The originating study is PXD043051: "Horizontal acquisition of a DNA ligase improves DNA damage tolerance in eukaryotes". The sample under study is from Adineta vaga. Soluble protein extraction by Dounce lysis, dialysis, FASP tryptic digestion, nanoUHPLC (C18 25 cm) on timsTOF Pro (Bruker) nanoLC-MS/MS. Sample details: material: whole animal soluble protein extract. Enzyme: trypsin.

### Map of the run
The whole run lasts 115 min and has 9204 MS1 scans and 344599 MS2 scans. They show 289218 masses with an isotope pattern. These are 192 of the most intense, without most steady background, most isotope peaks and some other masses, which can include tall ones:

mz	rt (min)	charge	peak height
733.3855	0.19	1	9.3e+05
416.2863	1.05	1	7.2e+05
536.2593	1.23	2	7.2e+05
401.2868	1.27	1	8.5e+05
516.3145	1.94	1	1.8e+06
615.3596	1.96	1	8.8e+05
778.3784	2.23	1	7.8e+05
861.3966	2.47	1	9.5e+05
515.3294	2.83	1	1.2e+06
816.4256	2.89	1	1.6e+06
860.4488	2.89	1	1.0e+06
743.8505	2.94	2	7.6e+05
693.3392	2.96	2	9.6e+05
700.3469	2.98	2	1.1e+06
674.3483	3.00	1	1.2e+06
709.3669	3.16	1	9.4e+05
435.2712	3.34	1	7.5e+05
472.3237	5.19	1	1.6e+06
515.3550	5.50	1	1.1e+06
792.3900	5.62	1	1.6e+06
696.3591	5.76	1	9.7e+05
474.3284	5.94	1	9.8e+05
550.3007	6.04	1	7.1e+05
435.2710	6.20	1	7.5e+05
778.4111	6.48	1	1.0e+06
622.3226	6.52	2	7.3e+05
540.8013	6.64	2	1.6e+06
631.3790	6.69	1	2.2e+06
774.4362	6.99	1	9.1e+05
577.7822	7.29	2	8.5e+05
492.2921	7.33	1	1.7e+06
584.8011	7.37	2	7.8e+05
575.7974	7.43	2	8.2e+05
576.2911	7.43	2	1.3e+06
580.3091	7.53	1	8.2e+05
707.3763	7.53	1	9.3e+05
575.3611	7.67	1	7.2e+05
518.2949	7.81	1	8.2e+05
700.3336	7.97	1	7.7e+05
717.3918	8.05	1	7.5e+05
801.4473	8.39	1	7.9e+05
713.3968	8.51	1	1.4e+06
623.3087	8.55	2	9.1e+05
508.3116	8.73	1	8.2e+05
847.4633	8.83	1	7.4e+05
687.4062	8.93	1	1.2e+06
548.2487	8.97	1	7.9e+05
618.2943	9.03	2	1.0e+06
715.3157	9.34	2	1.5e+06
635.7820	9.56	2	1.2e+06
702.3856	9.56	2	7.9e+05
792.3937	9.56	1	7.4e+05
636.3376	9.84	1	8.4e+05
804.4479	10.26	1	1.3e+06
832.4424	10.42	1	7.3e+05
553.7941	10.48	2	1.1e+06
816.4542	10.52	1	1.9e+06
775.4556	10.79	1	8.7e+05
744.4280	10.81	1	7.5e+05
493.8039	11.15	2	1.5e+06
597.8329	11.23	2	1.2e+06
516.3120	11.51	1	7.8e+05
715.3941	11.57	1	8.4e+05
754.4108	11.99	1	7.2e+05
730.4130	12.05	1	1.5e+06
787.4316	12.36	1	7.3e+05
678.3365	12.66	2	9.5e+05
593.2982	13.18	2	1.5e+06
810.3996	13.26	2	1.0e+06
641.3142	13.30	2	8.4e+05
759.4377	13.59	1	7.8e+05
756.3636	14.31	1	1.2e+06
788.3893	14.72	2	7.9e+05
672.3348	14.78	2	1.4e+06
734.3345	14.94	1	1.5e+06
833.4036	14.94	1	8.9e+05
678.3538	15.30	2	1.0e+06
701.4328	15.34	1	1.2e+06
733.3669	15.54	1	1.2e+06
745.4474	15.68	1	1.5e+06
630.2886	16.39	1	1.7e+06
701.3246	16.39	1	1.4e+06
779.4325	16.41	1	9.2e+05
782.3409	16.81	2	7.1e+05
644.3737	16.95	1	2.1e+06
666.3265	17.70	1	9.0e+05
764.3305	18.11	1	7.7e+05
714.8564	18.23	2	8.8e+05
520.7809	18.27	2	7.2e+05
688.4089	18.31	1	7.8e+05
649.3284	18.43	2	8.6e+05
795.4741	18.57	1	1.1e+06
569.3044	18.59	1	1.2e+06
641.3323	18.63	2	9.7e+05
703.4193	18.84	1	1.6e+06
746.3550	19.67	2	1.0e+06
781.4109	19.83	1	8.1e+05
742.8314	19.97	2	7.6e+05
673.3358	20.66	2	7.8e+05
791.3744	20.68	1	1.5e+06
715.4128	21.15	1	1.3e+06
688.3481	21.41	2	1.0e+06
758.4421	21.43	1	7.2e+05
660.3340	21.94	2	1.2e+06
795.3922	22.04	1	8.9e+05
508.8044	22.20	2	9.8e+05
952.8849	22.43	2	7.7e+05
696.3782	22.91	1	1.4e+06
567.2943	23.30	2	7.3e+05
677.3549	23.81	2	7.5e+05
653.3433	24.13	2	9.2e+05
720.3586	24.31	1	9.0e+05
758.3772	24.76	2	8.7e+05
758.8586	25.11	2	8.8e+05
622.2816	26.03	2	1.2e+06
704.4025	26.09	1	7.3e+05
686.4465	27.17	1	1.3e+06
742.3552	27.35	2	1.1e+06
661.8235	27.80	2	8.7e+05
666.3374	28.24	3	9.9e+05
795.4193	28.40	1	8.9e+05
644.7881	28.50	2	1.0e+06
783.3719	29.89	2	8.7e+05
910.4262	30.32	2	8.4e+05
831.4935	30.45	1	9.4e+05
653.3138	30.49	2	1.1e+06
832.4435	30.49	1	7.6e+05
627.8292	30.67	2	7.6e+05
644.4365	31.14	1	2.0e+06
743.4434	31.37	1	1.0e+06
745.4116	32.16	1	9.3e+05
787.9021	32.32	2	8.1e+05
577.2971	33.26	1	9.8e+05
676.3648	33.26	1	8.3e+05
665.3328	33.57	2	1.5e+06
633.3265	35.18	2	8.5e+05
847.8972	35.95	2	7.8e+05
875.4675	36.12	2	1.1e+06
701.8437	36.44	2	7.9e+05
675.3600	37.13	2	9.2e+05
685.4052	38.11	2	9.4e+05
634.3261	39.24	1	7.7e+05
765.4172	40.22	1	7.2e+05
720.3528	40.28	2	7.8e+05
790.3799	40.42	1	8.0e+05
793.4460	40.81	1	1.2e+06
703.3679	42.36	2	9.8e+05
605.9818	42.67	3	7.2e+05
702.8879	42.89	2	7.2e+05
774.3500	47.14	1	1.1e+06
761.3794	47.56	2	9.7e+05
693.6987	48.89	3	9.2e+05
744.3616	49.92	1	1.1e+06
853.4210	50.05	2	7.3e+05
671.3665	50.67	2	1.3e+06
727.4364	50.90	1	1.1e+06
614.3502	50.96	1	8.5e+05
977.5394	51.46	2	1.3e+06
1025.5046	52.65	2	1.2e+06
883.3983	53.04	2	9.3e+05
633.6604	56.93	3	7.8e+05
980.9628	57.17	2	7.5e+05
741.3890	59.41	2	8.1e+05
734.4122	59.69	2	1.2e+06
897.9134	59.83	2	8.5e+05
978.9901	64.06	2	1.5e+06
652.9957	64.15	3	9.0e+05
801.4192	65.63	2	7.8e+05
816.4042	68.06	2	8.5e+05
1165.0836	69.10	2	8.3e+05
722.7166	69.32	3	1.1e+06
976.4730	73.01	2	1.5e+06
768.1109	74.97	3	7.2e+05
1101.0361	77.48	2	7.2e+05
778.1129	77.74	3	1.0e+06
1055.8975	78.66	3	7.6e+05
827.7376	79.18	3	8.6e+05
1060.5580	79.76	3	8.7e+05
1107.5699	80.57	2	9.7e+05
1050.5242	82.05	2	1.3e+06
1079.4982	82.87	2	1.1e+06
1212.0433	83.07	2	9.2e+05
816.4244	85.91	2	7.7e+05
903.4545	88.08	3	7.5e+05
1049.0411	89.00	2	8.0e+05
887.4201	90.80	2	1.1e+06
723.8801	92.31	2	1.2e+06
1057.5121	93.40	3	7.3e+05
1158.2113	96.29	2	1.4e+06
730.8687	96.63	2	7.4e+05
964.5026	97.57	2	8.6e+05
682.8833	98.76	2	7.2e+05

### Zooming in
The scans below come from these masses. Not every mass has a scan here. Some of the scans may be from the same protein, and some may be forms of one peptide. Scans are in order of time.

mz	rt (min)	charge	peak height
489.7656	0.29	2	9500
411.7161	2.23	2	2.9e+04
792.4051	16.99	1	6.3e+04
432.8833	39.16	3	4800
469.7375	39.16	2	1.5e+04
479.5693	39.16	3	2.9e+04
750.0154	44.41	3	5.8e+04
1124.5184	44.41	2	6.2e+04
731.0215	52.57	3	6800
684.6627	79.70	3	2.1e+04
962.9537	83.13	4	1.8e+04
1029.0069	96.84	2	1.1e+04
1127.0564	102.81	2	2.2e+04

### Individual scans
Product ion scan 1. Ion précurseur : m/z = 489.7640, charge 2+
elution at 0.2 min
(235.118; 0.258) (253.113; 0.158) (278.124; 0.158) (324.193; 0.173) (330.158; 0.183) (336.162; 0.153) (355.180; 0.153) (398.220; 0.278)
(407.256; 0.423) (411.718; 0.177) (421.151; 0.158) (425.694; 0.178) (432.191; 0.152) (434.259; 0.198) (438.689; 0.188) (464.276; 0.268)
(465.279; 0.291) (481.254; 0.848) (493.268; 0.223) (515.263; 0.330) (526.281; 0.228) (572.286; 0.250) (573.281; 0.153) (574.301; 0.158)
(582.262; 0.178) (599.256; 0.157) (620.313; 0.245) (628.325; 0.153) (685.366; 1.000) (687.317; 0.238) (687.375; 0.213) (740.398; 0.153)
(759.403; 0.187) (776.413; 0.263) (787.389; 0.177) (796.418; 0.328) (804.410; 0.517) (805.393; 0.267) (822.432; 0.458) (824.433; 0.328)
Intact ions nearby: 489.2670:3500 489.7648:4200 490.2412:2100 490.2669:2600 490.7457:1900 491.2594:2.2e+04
Match: RHLGPNER (tentative); else RHIGPNER (tentative)
Mass alone cannot separate the I and L versions.
Source protein: Histone-lysine N-methyltransferase, H3 lysine-79 specific (EDS130_LOCUS8222, A0A813X2P3, Adineta ricciae)
Identified fragments for the first candidate: 685.37 y6; 481.25 parent-NH3(2+); 804.41 b7; 822.43 y7; 407.26 b3; 515.26 y4; 464.28 b4; 805.39 y7-NH3; 572.29 y5; 411.72 y7(2+); 787.39 b7-NH3

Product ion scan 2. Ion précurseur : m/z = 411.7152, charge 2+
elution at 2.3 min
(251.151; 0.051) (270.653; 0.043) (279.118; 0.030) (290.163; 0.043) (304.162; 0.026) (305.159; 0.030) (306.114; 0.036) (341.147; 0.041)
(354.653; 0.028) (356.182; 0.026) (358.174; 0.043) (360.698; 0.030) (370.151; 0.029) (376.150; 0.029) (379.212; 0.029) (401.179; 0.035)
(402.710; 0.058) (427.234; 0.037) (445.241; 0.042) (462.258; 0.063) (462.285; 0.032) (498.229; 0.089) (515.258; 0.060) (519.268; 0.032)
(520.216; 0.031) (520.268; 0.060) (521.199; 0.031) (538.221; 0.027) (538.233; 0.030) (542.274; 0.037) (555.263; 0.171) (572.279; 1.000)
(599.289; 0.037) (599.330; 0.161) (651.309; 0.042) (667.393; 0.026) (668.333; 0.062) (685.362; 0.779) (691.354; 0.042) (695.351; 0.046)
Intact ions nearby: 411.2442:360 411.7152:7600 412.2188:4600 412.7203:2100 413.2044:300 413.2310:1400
Match: HLGPNER (speculative); else HIGPNER (speculative)
Mass alone cannot separate the I and L versions.
Source protein: Histone-lysine N-methyltransferase, H3 lysine-79 specific (EDS130_LOCUS8222, A0A813X2P3, Adineta ricciae), if the peptide is right
Identified fragments for the first candidate: 572.28 y5; 685.36 y6; 498.23 y4-NH3; 668.33 y6-NH3; 515.26 y4; 402.71 parent-H2O(2+); 251.15 b2; 290.16 b3-H2O; 341.15 PNE internal; 401.18 y3-NH3; 519.27 b5; 304.16 y2

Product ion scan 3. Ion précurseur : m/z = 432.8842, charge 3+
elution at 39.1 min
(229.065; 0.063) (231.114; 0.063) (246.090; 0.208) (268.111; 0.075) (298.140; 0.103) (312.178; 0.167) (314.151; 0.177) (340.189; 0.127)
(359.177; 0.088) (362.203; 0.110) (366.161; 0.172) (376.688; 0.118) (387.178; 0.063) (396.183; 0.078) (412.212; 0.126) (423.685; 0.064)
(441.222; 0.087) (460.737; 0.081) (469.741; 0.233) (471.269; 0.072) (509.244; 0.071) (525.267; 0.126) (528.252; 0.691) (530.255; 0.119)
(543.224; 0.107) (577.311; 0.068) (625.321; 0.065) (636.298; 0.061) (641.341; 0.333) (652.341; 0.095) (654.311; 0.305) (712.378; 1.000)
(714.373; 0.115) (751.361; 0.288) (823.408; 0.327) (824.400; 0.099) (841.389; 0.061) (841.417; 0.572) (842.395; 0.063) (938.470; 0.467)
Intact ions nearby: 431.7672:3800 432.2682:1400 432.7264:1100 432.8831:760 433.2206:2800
Match: MNIPEALSEHR (firm)
Source protein: Histone-lysine N-methyltransferase, H3 lysine-79 specific (EDS130_LOCUS8222, A0A813X2P3, Adineta ricciae)
Identified fragments: 712.38 y6; 528.25 y4; 841.42 y7; 938.47 y8; 641.34 y5; 823.41 y7-H2O; 469.74 y8(2+); 246.09 b2; 312.18 y2; 340.19 IPE internal; 412.21 y7-H2O(2+); 298.14 PEA internal; 824.40 y7-NH3; 359.18 b3; 441.22 y3; 460.74 y8-H2O(2+); 229.07 b2-NH3

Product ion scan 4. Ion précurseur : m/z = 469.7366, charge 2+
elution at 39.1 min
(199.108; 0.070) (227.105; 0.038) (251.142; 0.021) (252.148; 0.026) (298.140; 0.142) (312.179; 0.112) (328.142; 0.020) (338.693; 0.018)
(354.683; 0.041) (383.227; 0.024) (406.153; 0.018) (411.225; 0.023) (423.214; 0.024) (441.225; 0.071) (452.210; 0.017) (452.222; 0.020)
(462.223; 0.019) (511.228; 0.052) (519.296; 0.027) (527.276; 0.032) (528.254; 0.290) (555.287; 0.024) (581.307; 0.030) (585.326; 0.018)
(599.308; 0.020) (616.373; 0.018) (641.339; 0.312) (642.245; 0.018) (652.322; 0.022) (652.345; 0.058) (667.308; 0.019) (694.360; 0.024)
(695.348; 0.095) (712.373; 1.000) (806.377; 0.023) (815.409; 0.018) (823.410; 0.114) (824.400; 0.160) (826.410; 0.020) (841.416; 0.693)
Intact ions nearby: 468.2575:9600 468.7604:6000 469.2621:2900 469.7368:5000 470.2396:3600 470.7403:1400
Against scan 3, the neutral mass is about 358.17 Da lighter. The two peak together, so the shorter may have broken off the longer in the ion source. Recurring here: that scan's y2, y3, y4, y5, y6 and y7.
Match: PEALSEHR (firm)
Source protein: Histone-lysine N-methyltransferase, H3 lysine-79 specific (EDS130_LOCUS8222, A0A813X2P3, Adineta ricciae)
Identified fragments: 712.37 y6; 841.42 y7; 641.34 y5; 528.25 y4; 824.40 y7-NH3; 298.14 b3; 823.41 y7-H2O; 312.18 y2; 695.35 y6-NH3; 441.23 y3; 199.11 a2; 511.23 y4-NH3; 227.11 b2; 423.21 y3-H2O; 383.23 a4; 694.36 y6-H2O; 411.23 b4

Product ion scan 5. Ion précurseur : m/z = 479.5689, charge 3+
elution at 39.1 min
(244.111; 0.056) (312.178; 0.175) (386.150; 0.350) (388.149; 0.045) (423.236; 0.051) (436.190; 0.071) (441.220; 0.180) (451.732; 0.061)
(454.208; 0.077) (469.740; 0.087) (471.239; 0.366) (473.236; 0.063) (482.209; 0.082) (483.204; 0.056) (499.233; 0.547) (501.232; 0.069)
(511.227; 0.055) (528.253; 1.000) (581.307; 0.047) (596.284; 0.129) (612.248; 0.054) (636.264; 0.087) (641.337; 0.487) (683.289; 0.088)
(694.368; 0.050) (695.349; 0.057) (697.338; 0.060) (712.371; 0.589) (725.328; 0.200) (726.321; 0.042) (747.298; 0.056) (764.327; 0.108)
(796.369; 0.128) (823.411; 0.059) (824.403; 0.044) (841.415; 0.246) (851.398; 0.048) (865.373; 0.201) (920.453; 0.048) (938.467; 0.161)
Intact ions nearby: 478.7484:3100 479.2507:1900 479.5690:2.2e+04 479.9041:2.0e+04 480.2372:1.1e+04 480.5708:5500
Against scan 3, this peptide measures about 140.05 Da heavier. The two peak together, so the shorter may have broken off the longer in the ion source. Recurring here: scan 3's y2, y3, y4, y5, y6, y7, y8 and y8(2+). Shifted by that mass: that scan's b2 to 386.15 (b4 here), b3 to 499.23 (b5 here).
Match: GT(-18.01)MNIPEALSEHR (good)
Source protein: a variant or close relative of Histone-lysine N-methyltransferase, H3 lysine-79 specific (EDS130_LOCUS8222, A0A813X2P3, Adineta ricciae)
Identified fragments: 528.25 y4; 712.37 y6; 499.23 b5; 641.34 y5; 471.24 a5; 386.15 b4; 841.42 y7; 725.33 b7; 441.22 y3; 312.18 y2; 938.47 y8; 596.28 b6; 796.37 b8; 469.74 y8(2+); 482.21 b5-NH3; 697.34 a7; 823.41 y7-H2O; 695.35 y6-NH3; 244.11 a3; 511.23 y4-NH3; 694.37 y6-H2O; 920.45 y8-H2O

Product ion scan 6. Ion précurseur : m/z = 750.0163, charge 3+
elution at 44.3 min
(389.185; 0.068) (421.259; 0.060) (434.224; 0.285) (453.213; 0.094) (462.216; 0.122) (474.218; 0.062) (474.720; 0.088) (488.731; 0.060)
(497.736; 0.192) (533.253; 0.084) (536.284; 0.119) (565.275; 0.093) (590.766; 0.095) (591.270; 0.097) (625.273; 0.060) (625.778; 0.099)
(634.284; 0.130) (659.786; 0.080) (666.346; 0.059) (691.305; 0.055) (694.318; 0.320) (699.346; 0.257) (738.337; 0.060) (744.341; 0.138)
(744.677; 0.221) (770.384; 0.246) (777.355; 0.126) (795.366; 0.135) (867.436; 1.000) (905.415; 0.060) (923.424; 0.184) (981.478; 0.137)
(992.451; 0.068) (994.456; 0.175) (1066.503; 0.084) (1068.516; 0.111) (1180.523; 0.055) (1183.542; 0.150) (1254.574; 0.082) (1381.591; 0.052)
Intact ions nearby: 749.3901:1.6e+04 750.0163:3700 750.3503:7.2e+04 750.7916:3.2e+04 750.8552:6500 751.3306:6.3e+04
Match: LHD(+14.02)QSEAQAADSNPAYDFVR (tentative); else LHDQSE(+14.02)AQAADSNPAYDFVR (speculative)
The doubt is over which residue is modified.
Source protein: Histone-lysine N-methyltransferase, H3 lysine-79 specific (EDS130_LOCUS8222, A0A813X2P3, Adineta ricciae)
Identified fragments for the first candidate: 867.44 y7; 434.22 y7(2+); 699.35 y5; 770.38 y6; 744.68 parent-NH3(3+)+i; 497.74 b9(2+); 923.42 b8; 994.46 b9; 1183.54 y10; 744.34 parent-NH3(3+); 981.48 y8; 795.37 b7; 634.28 b12(2+); 777.36 b7-H2O; 462.22 b8(2+); 536.28 y4; 1068.52 y9; 625.78 b12-NH3(2+); 591.27 b11(2+)+i; 590.77 b11(2+); 453.21 b8-H2O(2+); 533.25 b10(2+); 1254.57 y11; 389.19 b7-H2O(2+); 488.73 b9-H2O(2+); 625.27 b12-H2O(2+); 905.42 b8-H2O; 421.26 y3; 691.31 b13(2+); 1180.52 b11; 1381.59 b13

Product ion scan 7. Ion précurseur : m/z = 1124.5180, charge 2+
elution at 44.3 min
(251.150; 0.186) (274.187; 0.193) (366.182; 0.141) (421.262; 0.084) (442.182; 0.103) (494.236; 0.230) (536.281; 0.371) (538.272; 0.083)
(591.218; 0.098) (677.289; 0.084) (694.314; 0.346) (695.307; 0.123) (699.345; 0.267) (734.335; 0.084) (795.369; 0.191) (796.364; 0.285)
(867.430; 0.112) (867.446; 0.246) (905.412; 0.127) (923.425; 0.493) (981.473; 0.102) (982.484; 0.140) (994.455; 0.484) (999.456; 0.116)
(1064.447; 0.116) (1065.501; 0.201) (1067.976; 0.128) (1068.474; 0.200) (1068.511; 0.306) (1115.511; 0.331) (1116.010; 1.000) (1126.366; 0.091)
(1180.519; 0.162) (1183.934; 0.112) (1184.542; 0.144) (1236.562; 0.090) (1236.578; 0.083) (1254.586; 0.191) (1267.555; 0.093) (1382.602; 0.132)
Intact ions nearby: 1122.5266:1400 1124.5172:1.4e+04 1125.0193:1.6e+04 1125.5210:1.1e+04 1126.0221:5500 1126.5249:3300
Match: LHDQSE(+14.02)AQAADSNPAYDFVR (good)
Source protein: Histone-lysine N-methyltransferase, H3 lysine-79 specific (EDS130_LOCUS8222, A0A813X2P3, Adineta ricciae)
Identified fragments: 1116.01 parent-NH3(2+); 923.43 b8; 994.46 b9; 536.28 y4; 1115.51 parent-H2O(2+); 1068.51 y9; 699.35 y5; 494.24 b4; 1065.50 b10; 1068.47 y19(2+)+i; 274.19 y2; 795.37 b7; 1254.59 y11; 251.15 b2; 1180.52 b11; 366.18 b3; 1067.98 y19(2+); 905.41 b8-H2O; 999.46 y18(2+); 867.43 y7; 981.47 y8; 1267.56 b12; 1236.56 y11-H2O; 421.26 y3

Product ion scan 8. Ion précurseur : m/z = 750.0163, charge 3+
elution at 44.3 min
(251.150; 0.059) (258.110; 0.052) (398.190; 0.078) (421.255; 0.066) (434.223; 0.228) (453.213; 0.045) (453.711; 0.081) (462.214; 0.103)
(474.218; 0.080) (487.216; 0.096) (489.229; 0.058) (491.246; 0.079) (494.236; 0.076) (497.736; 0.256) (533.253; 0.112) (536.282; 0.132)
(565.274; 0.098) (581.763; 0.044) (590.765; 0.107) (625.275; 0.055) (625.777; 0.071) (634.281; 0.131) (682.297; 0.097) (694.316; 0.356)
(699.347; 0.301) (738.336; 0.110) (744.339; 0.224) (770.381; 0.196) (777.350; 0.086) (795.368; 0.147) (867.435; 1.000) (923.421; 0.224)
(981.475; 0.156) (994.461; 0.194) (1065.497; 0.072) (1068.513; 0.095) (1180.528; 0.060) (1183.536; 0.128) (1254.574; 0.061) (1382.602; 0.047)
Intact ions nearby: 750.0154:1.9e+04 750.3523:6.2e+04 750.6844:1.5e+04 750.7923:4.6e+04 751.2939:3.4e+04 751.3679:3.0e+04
Same neutral mass as scan 7, at another charge and at about the same time. Recurring here: that scan's b11, y3, y4, y5, y7, y8, y9 and y11.
Match: LHDQSE(+14.02)AQAADSNPAYDFVR (fair); else LHD(+14.02)QSEAQAADSNPAYDFVR (speculative)
The doubt is over which residue is modified.
Source protein: Histone-lysine N-methyltransferase, H3 lysine-79 specific (EDS130_LOCUS8222, A0A813X2P3, Adineta ricciae)
Identified fragments for the first candidate: 867.44 y7; 699.35 y5; 497.74 b9(2+); 434.22 y7(2+); 744.34 parent-NH3(3+); 923.42 b8; 770.38 y6; 994.46 b9; 981.48 y8; 795.37 b7; 536.28 y4; 634.28 b12(2+); 1183.54 y10; 533.25 b10(2+); 590.77 b11(2+); 462.21 b8(2+); 682.30 b13-H2O(2+); 1068.51 y9; 777.35 b7-H2O; 491.25 y8(2+); 398.19 b7(2+); 494.24 b4; 1065.50 b10; 625.78 b12-H2O(2+)+i; 421.26 y3; 1254.57 y11; 1180.53 b11; 251.15 b2; 625.28 b12-H2O(2+); 258.11 AAD internal; 453.21 b8-H2O(2+); 581.76 b11-H2O(2+)

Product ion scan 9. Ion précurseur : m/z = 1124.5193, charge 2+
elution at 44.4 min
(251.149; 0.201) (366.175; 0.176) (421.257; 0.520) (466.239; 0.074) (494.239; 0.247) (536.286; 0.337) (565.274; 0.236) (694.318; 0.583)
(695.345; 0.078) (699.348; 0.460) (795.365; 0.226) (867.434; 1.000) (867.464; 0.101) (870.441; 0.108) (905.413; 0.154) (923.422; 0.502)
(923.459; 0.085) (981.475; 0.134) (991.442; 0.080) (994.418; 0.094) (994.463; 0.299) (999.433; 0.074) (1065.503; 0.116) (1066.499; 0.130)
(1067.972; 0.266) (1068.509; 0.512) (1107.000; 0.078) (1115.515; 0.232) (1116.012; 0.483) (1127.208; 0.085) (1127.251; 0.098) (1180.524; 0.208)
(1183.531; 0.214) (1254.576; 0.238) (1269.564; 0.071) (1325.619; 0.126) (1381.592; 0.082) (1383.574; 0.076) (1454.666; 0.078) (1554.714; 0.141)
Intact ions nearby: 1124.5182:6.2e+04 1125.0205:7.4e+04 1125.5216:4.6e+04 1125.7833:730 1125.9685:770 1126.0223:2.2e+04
The same precursor as scan 7 and at about the same time. Shared peaks include that scan's y4, y5, y7, y8, y9, y11, y18(2+) and y19(2+).
Match: LHDQSE(+14.02)AQAADSNPAYDFVR (good)
Source protein: Histone-lysine N-methyltransferase, H3 lysine-79 specific (EDS130_LOCUS8222, A0A813X2P3, Adineta ricciae)
Identified fragments: 867.43 y7; 421.26 y3; 1068.51 y9; 923.42 b8; 1116.01 parent-NH3(2+); 699.35 y5; 536.29 y4; 994.46 b9; 1067.97 y19(2+); 494.24 b4; 1254.58 y11; 1115.52 parent-H2O(2+); 795.37 b7; 1183.53 y10; 1180.52 b11; 251.15 b2; 366.18 b3; 905.41 b8-H2O; 981.48 y8; 1066.50 b10+i; 1325.62 y12; 1065.50 b10; 1381.59 b13; 466.24 a4; 999.43 y18(2+)

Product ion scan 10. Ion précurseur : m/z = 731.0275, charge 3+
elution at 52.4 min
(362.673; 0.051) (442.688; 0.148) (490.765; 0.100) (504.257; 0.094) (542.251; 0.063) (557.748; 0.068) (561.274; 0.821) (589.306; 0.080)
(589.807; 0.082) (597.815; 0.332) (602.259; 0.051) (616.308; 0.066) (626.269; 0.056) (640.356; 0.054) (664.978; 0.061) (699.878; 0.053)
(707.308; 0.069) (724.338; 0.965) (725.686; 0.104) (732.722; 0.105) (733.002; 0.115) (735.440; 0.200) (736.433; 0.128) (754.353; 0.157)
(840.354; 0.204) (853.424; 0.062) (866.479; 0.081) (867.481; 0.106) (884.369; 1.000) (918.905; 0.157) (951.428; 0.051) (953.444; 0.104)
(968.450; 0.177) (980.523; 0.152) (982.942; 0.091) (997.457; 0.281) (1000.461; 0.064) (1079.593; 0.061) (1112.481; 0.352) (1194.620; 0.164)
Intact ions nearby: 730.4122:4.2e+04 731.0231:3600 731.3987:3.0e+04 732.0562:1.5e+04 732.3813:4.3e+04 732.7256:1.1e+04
Match: LLKPPGEMNVDIC(+57.02)YGNSQR (firm)
Source protein: a variant or close relative of Histone-lysine N-methyltransferase, H3 lysine-79 specific (EDS130_LOCUS8222, A0A813X2P3, Adineta ricciae)
Identified fragments: 884.37 y7; 724.34 y6; 561.27 y5; 1112.48 y9; 597.82 b11(2+); 997.46 y8; 735.44 b7; 1194.62 b11; 918.91 y16(2+); 980.52 b9; 442.69 y7(2+); 490.77 b9(2+); 504.26 y4; 589.81 b11-NH3(2+)+i; 866.48 b8; 589.31 b11-NH3(2+); 707.31 y6-NH3; 1000.46 b18-NH3(2+); 1079.59 b10; 362.67 y6(2+)

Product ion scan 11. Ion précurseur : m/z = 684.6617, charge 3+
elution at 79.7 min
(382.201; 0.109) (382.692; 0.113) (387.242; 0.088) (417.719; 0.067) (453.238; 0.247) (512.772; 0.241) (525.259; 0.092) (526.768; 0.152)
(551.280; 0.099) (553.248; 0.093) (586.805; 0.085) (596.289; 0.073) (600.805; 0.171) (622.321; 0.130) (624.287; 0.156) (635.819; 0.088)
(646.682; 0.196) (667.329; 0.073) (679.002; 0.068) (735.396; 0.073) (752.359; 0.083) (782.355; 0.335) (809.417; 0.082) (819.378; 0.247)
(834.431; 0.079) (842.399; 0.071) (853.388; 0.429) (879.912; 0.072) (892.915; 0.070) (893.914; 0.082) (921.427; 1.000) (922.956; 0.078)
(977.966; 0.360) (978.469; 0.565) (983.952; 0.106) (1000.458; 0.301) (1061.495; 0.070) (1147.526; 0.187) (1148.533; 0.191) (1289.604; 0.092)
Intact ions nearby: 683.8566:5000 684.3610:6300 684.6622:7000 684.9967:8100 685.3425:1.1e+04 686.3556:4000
Match: PLGFGGPHAAFFAC(+57.02)AEQFK (firm)
Source protein: a variant or close relative of Histone-lysine N-methyltransferase, H3 lysine-79 specific (EDS130_LOCUS8222, A0A813X2P3, Adineta ricciae)
Identified fragments: 921.43 y17(2+); 978.47 y18(2+)+i; 853.39 y7; 977.97 y18(2+); 782.36 y6; 1000.46 y8; 453.24 b10(2+); 819.38 y15(2+); 1148.53 y9+i; 1147.53 y9; 526.77 b11(2+); 622.32 y5; 382.20 b8(2+); 551.28 y4; 1289.60 y11; 635.82 b13(2+); 834.43 b9; 879.91 b17(2+); 892.92 y16(2+); 679.00 parent-NH3(3+); 417.72 b9(2+)

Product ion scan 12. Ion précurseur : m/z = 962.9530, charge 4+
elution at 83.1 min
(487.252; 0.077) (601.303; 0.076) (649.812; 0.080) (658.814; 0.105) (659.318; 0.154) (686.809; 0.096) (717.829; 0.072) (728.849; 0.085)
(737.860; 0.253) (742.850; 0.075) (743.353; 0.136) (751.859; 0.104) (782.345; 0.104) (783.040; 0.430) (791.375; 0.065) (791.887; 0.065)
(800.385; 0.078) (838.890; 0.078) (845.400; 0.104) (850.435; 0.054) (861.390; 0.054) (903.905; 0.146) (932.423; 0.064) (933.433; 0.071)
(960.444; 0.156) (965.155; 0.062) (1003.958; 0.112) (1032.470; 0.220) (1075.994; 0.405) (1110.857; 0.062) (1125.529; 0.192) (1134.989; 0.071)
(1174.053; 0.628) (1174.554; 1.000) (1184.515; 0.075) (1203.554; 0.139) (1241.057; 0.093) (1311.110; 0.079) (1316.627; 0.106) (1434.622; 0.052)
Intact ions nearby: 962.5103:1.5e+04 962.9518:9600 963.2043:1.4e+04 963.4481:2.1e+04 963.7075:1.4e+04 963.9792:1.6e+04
Match: LQDYGFHAPTVSWPVAGSLM(+15.99)IEPTESEDKN(+0.98)ELDR (tentative)
Source protein: a variant or close relative of Histone-lysine N-methyltransferase, H3 lysine-79 specific (EDS130_LOCUS8222, A0A813X2P3, Adineta ricciae), if the peptide is right
Identified fragments: 1174.55 y21(2+)+i; 1174.05 y21(2+); 783.04 y21(3+); 1075.99 y19(2+); 1125.53 y20(2+); 659.32 b12(2+)+i; 1316.63 b12; 658.81 b12(2+); 751.86 b13(2+); 649.81 b12-H2O(2+); 800.39 b14(2+); 742.85 b13-H2O(2+); 933.43 b8+i; 791.38 b14-H2O(2+); 932.42 b8; 861.39 b7

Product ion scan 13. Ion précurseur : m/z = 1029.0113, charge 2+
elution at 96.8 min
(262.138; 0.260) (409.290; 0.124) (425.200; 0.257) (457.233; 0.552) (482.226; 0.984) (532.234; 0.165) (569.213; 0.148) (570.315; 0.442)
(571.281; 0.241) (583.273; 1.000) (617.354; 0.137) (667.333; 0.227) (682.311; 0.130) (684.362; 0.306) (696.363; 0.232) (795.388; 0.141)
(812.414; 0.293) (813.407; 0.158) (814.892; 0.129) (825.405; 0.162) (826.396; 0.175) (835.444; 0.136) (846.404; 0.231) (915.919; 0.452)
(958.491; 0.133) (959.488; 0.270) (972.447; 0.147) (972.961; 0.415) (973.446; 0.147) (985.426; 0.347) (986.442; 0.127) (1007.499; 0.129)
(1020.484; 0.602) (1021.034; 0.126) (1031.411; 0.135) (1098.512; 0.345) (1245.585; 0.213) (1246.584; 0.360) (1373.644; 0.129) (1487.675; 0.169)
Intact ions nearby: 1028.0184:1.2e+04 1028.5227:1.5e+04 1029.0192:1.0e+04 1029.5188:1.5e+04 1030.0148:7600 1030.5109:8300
Match: LLN(+0.98)DLNQFLC(+57.02)EITGYDK (good)
Source protein: a variant or close relative of Histone-lysine N-methyltransferase, H3 lysine-79 specific (EDS130_LOCUS8222, A0A813X2P3, Adineta ricciae)
Identified fragments: 583.27 y5; 482.23 y4; 1020.48 parent-NH3(2+); 457.23 b4; 915.92 y15(2+); 570.32 b5; 985.43 y8; 1098.51 y9; 684.36 b6; 812.41 b7; 959.49 b8; 262.14 y2; 425.20 y3; 696.36 y6; 667.33 b6-NH3; 1245.59 y10; 1487.68 y12; 825.41 y7; 972.45 y16(2+); 795.39 b7-NH3; 1373.64 y11

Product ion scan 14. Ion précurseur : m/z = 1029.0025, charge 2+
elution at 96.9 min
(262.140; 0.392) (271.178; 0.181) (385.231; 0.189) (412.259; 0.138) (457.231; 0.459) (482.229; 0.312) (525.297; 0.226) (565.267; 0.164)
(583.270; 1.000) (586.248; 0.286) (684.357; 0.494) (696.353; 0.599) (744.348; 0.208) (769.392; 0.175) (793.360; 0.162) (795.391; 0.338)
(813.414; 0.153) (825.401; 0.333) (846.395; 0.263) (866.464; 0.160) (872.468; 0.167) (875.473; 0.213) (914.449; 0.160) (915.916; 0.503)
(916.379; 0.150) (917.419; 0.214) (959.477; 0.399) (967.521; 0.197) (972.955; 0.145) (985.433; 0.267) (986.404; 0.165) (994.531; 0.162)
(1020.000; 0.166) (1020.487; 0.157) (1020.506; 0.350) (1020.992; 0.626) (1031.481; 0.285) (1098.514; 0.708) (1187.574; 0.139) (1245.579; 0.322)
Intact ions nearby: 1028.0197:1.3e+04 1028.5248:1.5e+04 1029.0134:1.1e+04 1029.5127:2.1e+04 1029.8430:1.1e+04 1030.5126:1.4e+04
The same precursor as scan 13 and at about the same time. Recurring here: scan 13's y4, y5, y6, y7, y8, y9, y10 and y15(2+).
Match: LLN(+0.98)DLNQFLC(+57.02)EITGYDK (good)
Source protein: a variant or close relative of Histone-lysine N-methyltransferase, H3 lysine-79 specific (EDS130_LOCUS8222, A0A813X2P3, Adineta ricciae)
Identified fragments: 583.27 y5; 1098.51 y9; 696.35 y6; 915.92 y15(2+); 684.36 b6; 457.23 b4; 959.48 b8; 262.14 y2; 1020.51 parent-H2O(2+)+i; 795.39 b7-NH3; 825.40 y7; 1245.58 y10; 482.23 y4; 985.43 y8; 744.35 y12(2+); 1020.00 parent-H2O(2+); 565.27 y5-H2O; 1020.49 parent-NH3(2+)

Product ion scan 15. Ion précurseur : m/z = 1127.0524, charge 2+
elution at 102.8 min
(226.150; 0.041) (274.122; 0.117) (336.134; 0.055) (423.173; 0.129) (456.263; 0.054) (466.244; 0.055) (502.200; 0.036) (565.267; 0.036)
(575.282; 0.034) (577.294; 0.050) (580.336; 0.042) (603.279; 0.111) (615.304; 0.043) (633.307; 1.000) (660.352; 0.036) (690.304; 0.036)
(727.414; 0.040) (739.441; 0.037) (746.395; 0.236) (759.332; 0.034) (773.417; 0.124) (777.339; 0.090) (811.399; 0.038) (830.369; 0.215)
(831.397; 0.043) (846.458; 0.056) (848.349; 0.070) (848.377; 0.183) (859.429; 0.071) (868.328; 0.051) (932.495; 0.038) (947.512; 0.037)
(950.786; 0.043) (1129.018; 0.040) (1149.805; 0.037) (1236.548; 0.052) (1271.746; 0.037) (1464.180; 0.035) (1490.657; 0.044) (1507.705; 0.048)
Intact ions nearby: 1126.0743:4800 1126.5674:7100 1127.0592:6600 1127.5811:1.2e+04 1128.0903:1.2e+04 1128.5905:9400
Match: DSFGPVSSAPFGSASILPISWM (good)
Source protein: a variant or close relative of Histone-lysine N-methyltransferase, H3 lysine-79 specific (EDS130_LOCUS8222, A0A813X2P3, Adineta ricciae)
Identified fragments: 633.31 y5; 746.40 y6; 830.37 b9-H2O; 848.38 b9; 423.17 y3; 603.28 b6; 777.34 b8; 336.13 y2; 1236.55 b13; 1507.71 b16; 615.30 y5-H2O; 690.30 b7; 759.33 b8-H2O; 575.28 a6

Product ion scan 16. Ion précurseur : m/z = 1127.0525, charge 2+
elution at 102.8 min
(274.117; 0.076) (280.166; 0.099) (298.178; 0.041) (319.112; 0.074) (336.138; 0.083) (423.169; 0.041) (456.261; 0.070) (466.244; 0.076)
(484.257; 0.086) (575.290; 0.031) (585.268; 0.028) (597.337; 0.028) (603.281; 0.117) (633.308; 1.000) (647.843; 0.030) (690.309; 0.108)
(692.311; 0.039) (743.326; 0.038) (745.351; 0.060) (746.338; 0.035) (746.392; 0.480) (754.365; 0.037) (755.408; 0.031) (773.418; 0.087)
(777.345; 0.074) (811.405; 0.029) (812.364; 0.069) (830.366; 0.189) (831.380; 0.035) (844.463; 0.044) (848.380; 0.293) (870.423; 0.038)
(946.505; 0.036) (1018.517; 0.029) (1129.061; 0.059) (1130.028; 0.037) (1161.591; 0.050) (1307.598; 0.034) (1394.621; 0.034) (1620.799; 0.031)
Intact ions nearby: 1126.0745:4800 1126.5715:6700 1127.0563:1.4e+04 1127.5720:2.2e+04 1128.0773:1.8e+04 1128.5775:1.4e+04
Same precursor as scan 15 and at about the same time. Recurring here: scan 15's b6, b7, b8, b9, y2, y3, y5 and y6.
Match: DSFGPVSSAPFGSASILPISWM (firm)
Source protein: a variant or close relative of Histone-lysine N-methyltransferase, H3 lysine-79 specific (EDS130_LOCUS8222, A0A813X2P3, Adineta ricciae)
Identified fragments: 633.31 y5; 746.39 y6; 848.38 b9; 830.37 b9-H2O; 603.28 b6; 690.31 b7; 280.17 PIS-H2O internal; 484.26 PISW internal; 336.14 y2; 274.12 SW internal; 777.35 b8; 1161.59 y11; 298.18 PIS internal; 423.17 y3; 946.51 y8; 1307.60 b14; 1394.62 b15; 1620.80 b17; 585.27 b6-H2O

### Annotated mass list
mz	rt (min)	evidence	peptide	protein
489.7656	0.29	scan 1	RHLGPNER (I or L uncertain)	Histone-lysine N-methyltransferase, H3 lysine-79 specific (A0A813X2P3)
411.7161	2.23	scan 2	HLGPNER (only a guess)	Histone-lysine N-methyltransferase, H3 lysine-79 specific (A0A813X2P3), if the peptide is right
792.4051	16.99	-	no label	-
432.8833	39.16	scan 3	MNIPEALSEHR	Histone-lysine N-methyltransferase, H3 lysine-79 specific (A0A813X2P3)
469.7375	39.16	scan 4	PEALSEHR	Histone-lysine N-methyltransferase, H3 lysine-79 specific (A0A813X2P3)
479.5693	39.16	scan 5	GT(-18.01)MNIPEALSEHR	a variant or close relative of Histone-lysine N-methyltransferase, H3 lysine-79 specific (A0A813X2P3)
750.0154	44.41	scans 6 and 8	LHDQSE(+14.02)AQAADSNPAYDFVR (site uncertain)	Histone-lysine N-methyltransferase, H3 lysine-79 specific (A0A813X2P3)
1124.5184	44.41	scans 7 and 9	LHDQSE(+14.02)AQAADSNPAYDFVR	Histone-lysine N-methyltransferase, H3 lysine-79 specific (A0A813X2P3)
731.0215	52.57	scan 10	LLKPPGEMNVDIC(+57.02)YGNSQR	a variant or close relative of Histone-lysine N-methyltransferase, H3 lysine-79 specific (A0A813X2P3)
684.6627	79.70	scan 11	PLGFGGPHAAFFAC(+57.02)AEQFK	a variant or close relative of Histone-lysine N-methyltransferase, H3 lysine-79 specific (A0A813X2P3)
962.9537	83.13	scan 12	LQDYGFHAPTVSWPVAGSLM(+15.99)IEPTESEDKN(+0.98)ELDR (only a guess)	a variant or close relative of Histone-lysine N-methyltransferase, H3 lysine-79 specific (A0A813X2P3), if the peptide is right
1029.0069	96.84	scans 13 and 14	LLN(+0.98)DLNQFLC(+57.02)EITGYDK	a variant or close relative of Histone-lysine N-methyltransferase, H3 lysine-79 specific (A0A813X2P3)
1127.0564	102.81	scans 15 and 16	DSFGPVSSAPFGSASILPISWM	a variant or close relative of Histone-lysine N-methyltransferase, H3 lysine-79 specific (A0A813X2P3)

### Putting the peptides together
- Scans 1, 3, 4, 5, 6, 7, 8, 9, 10, 11, 13, 14, 15 and 16: 9 peptides of Histone-lysine N-methyltransferase, H3 lysine-79 specific (EDS130_LOCUS8222, A0A813X2P3, Adineta ricciae) or of its close relatives. Scans 2 and 12 may belong here too.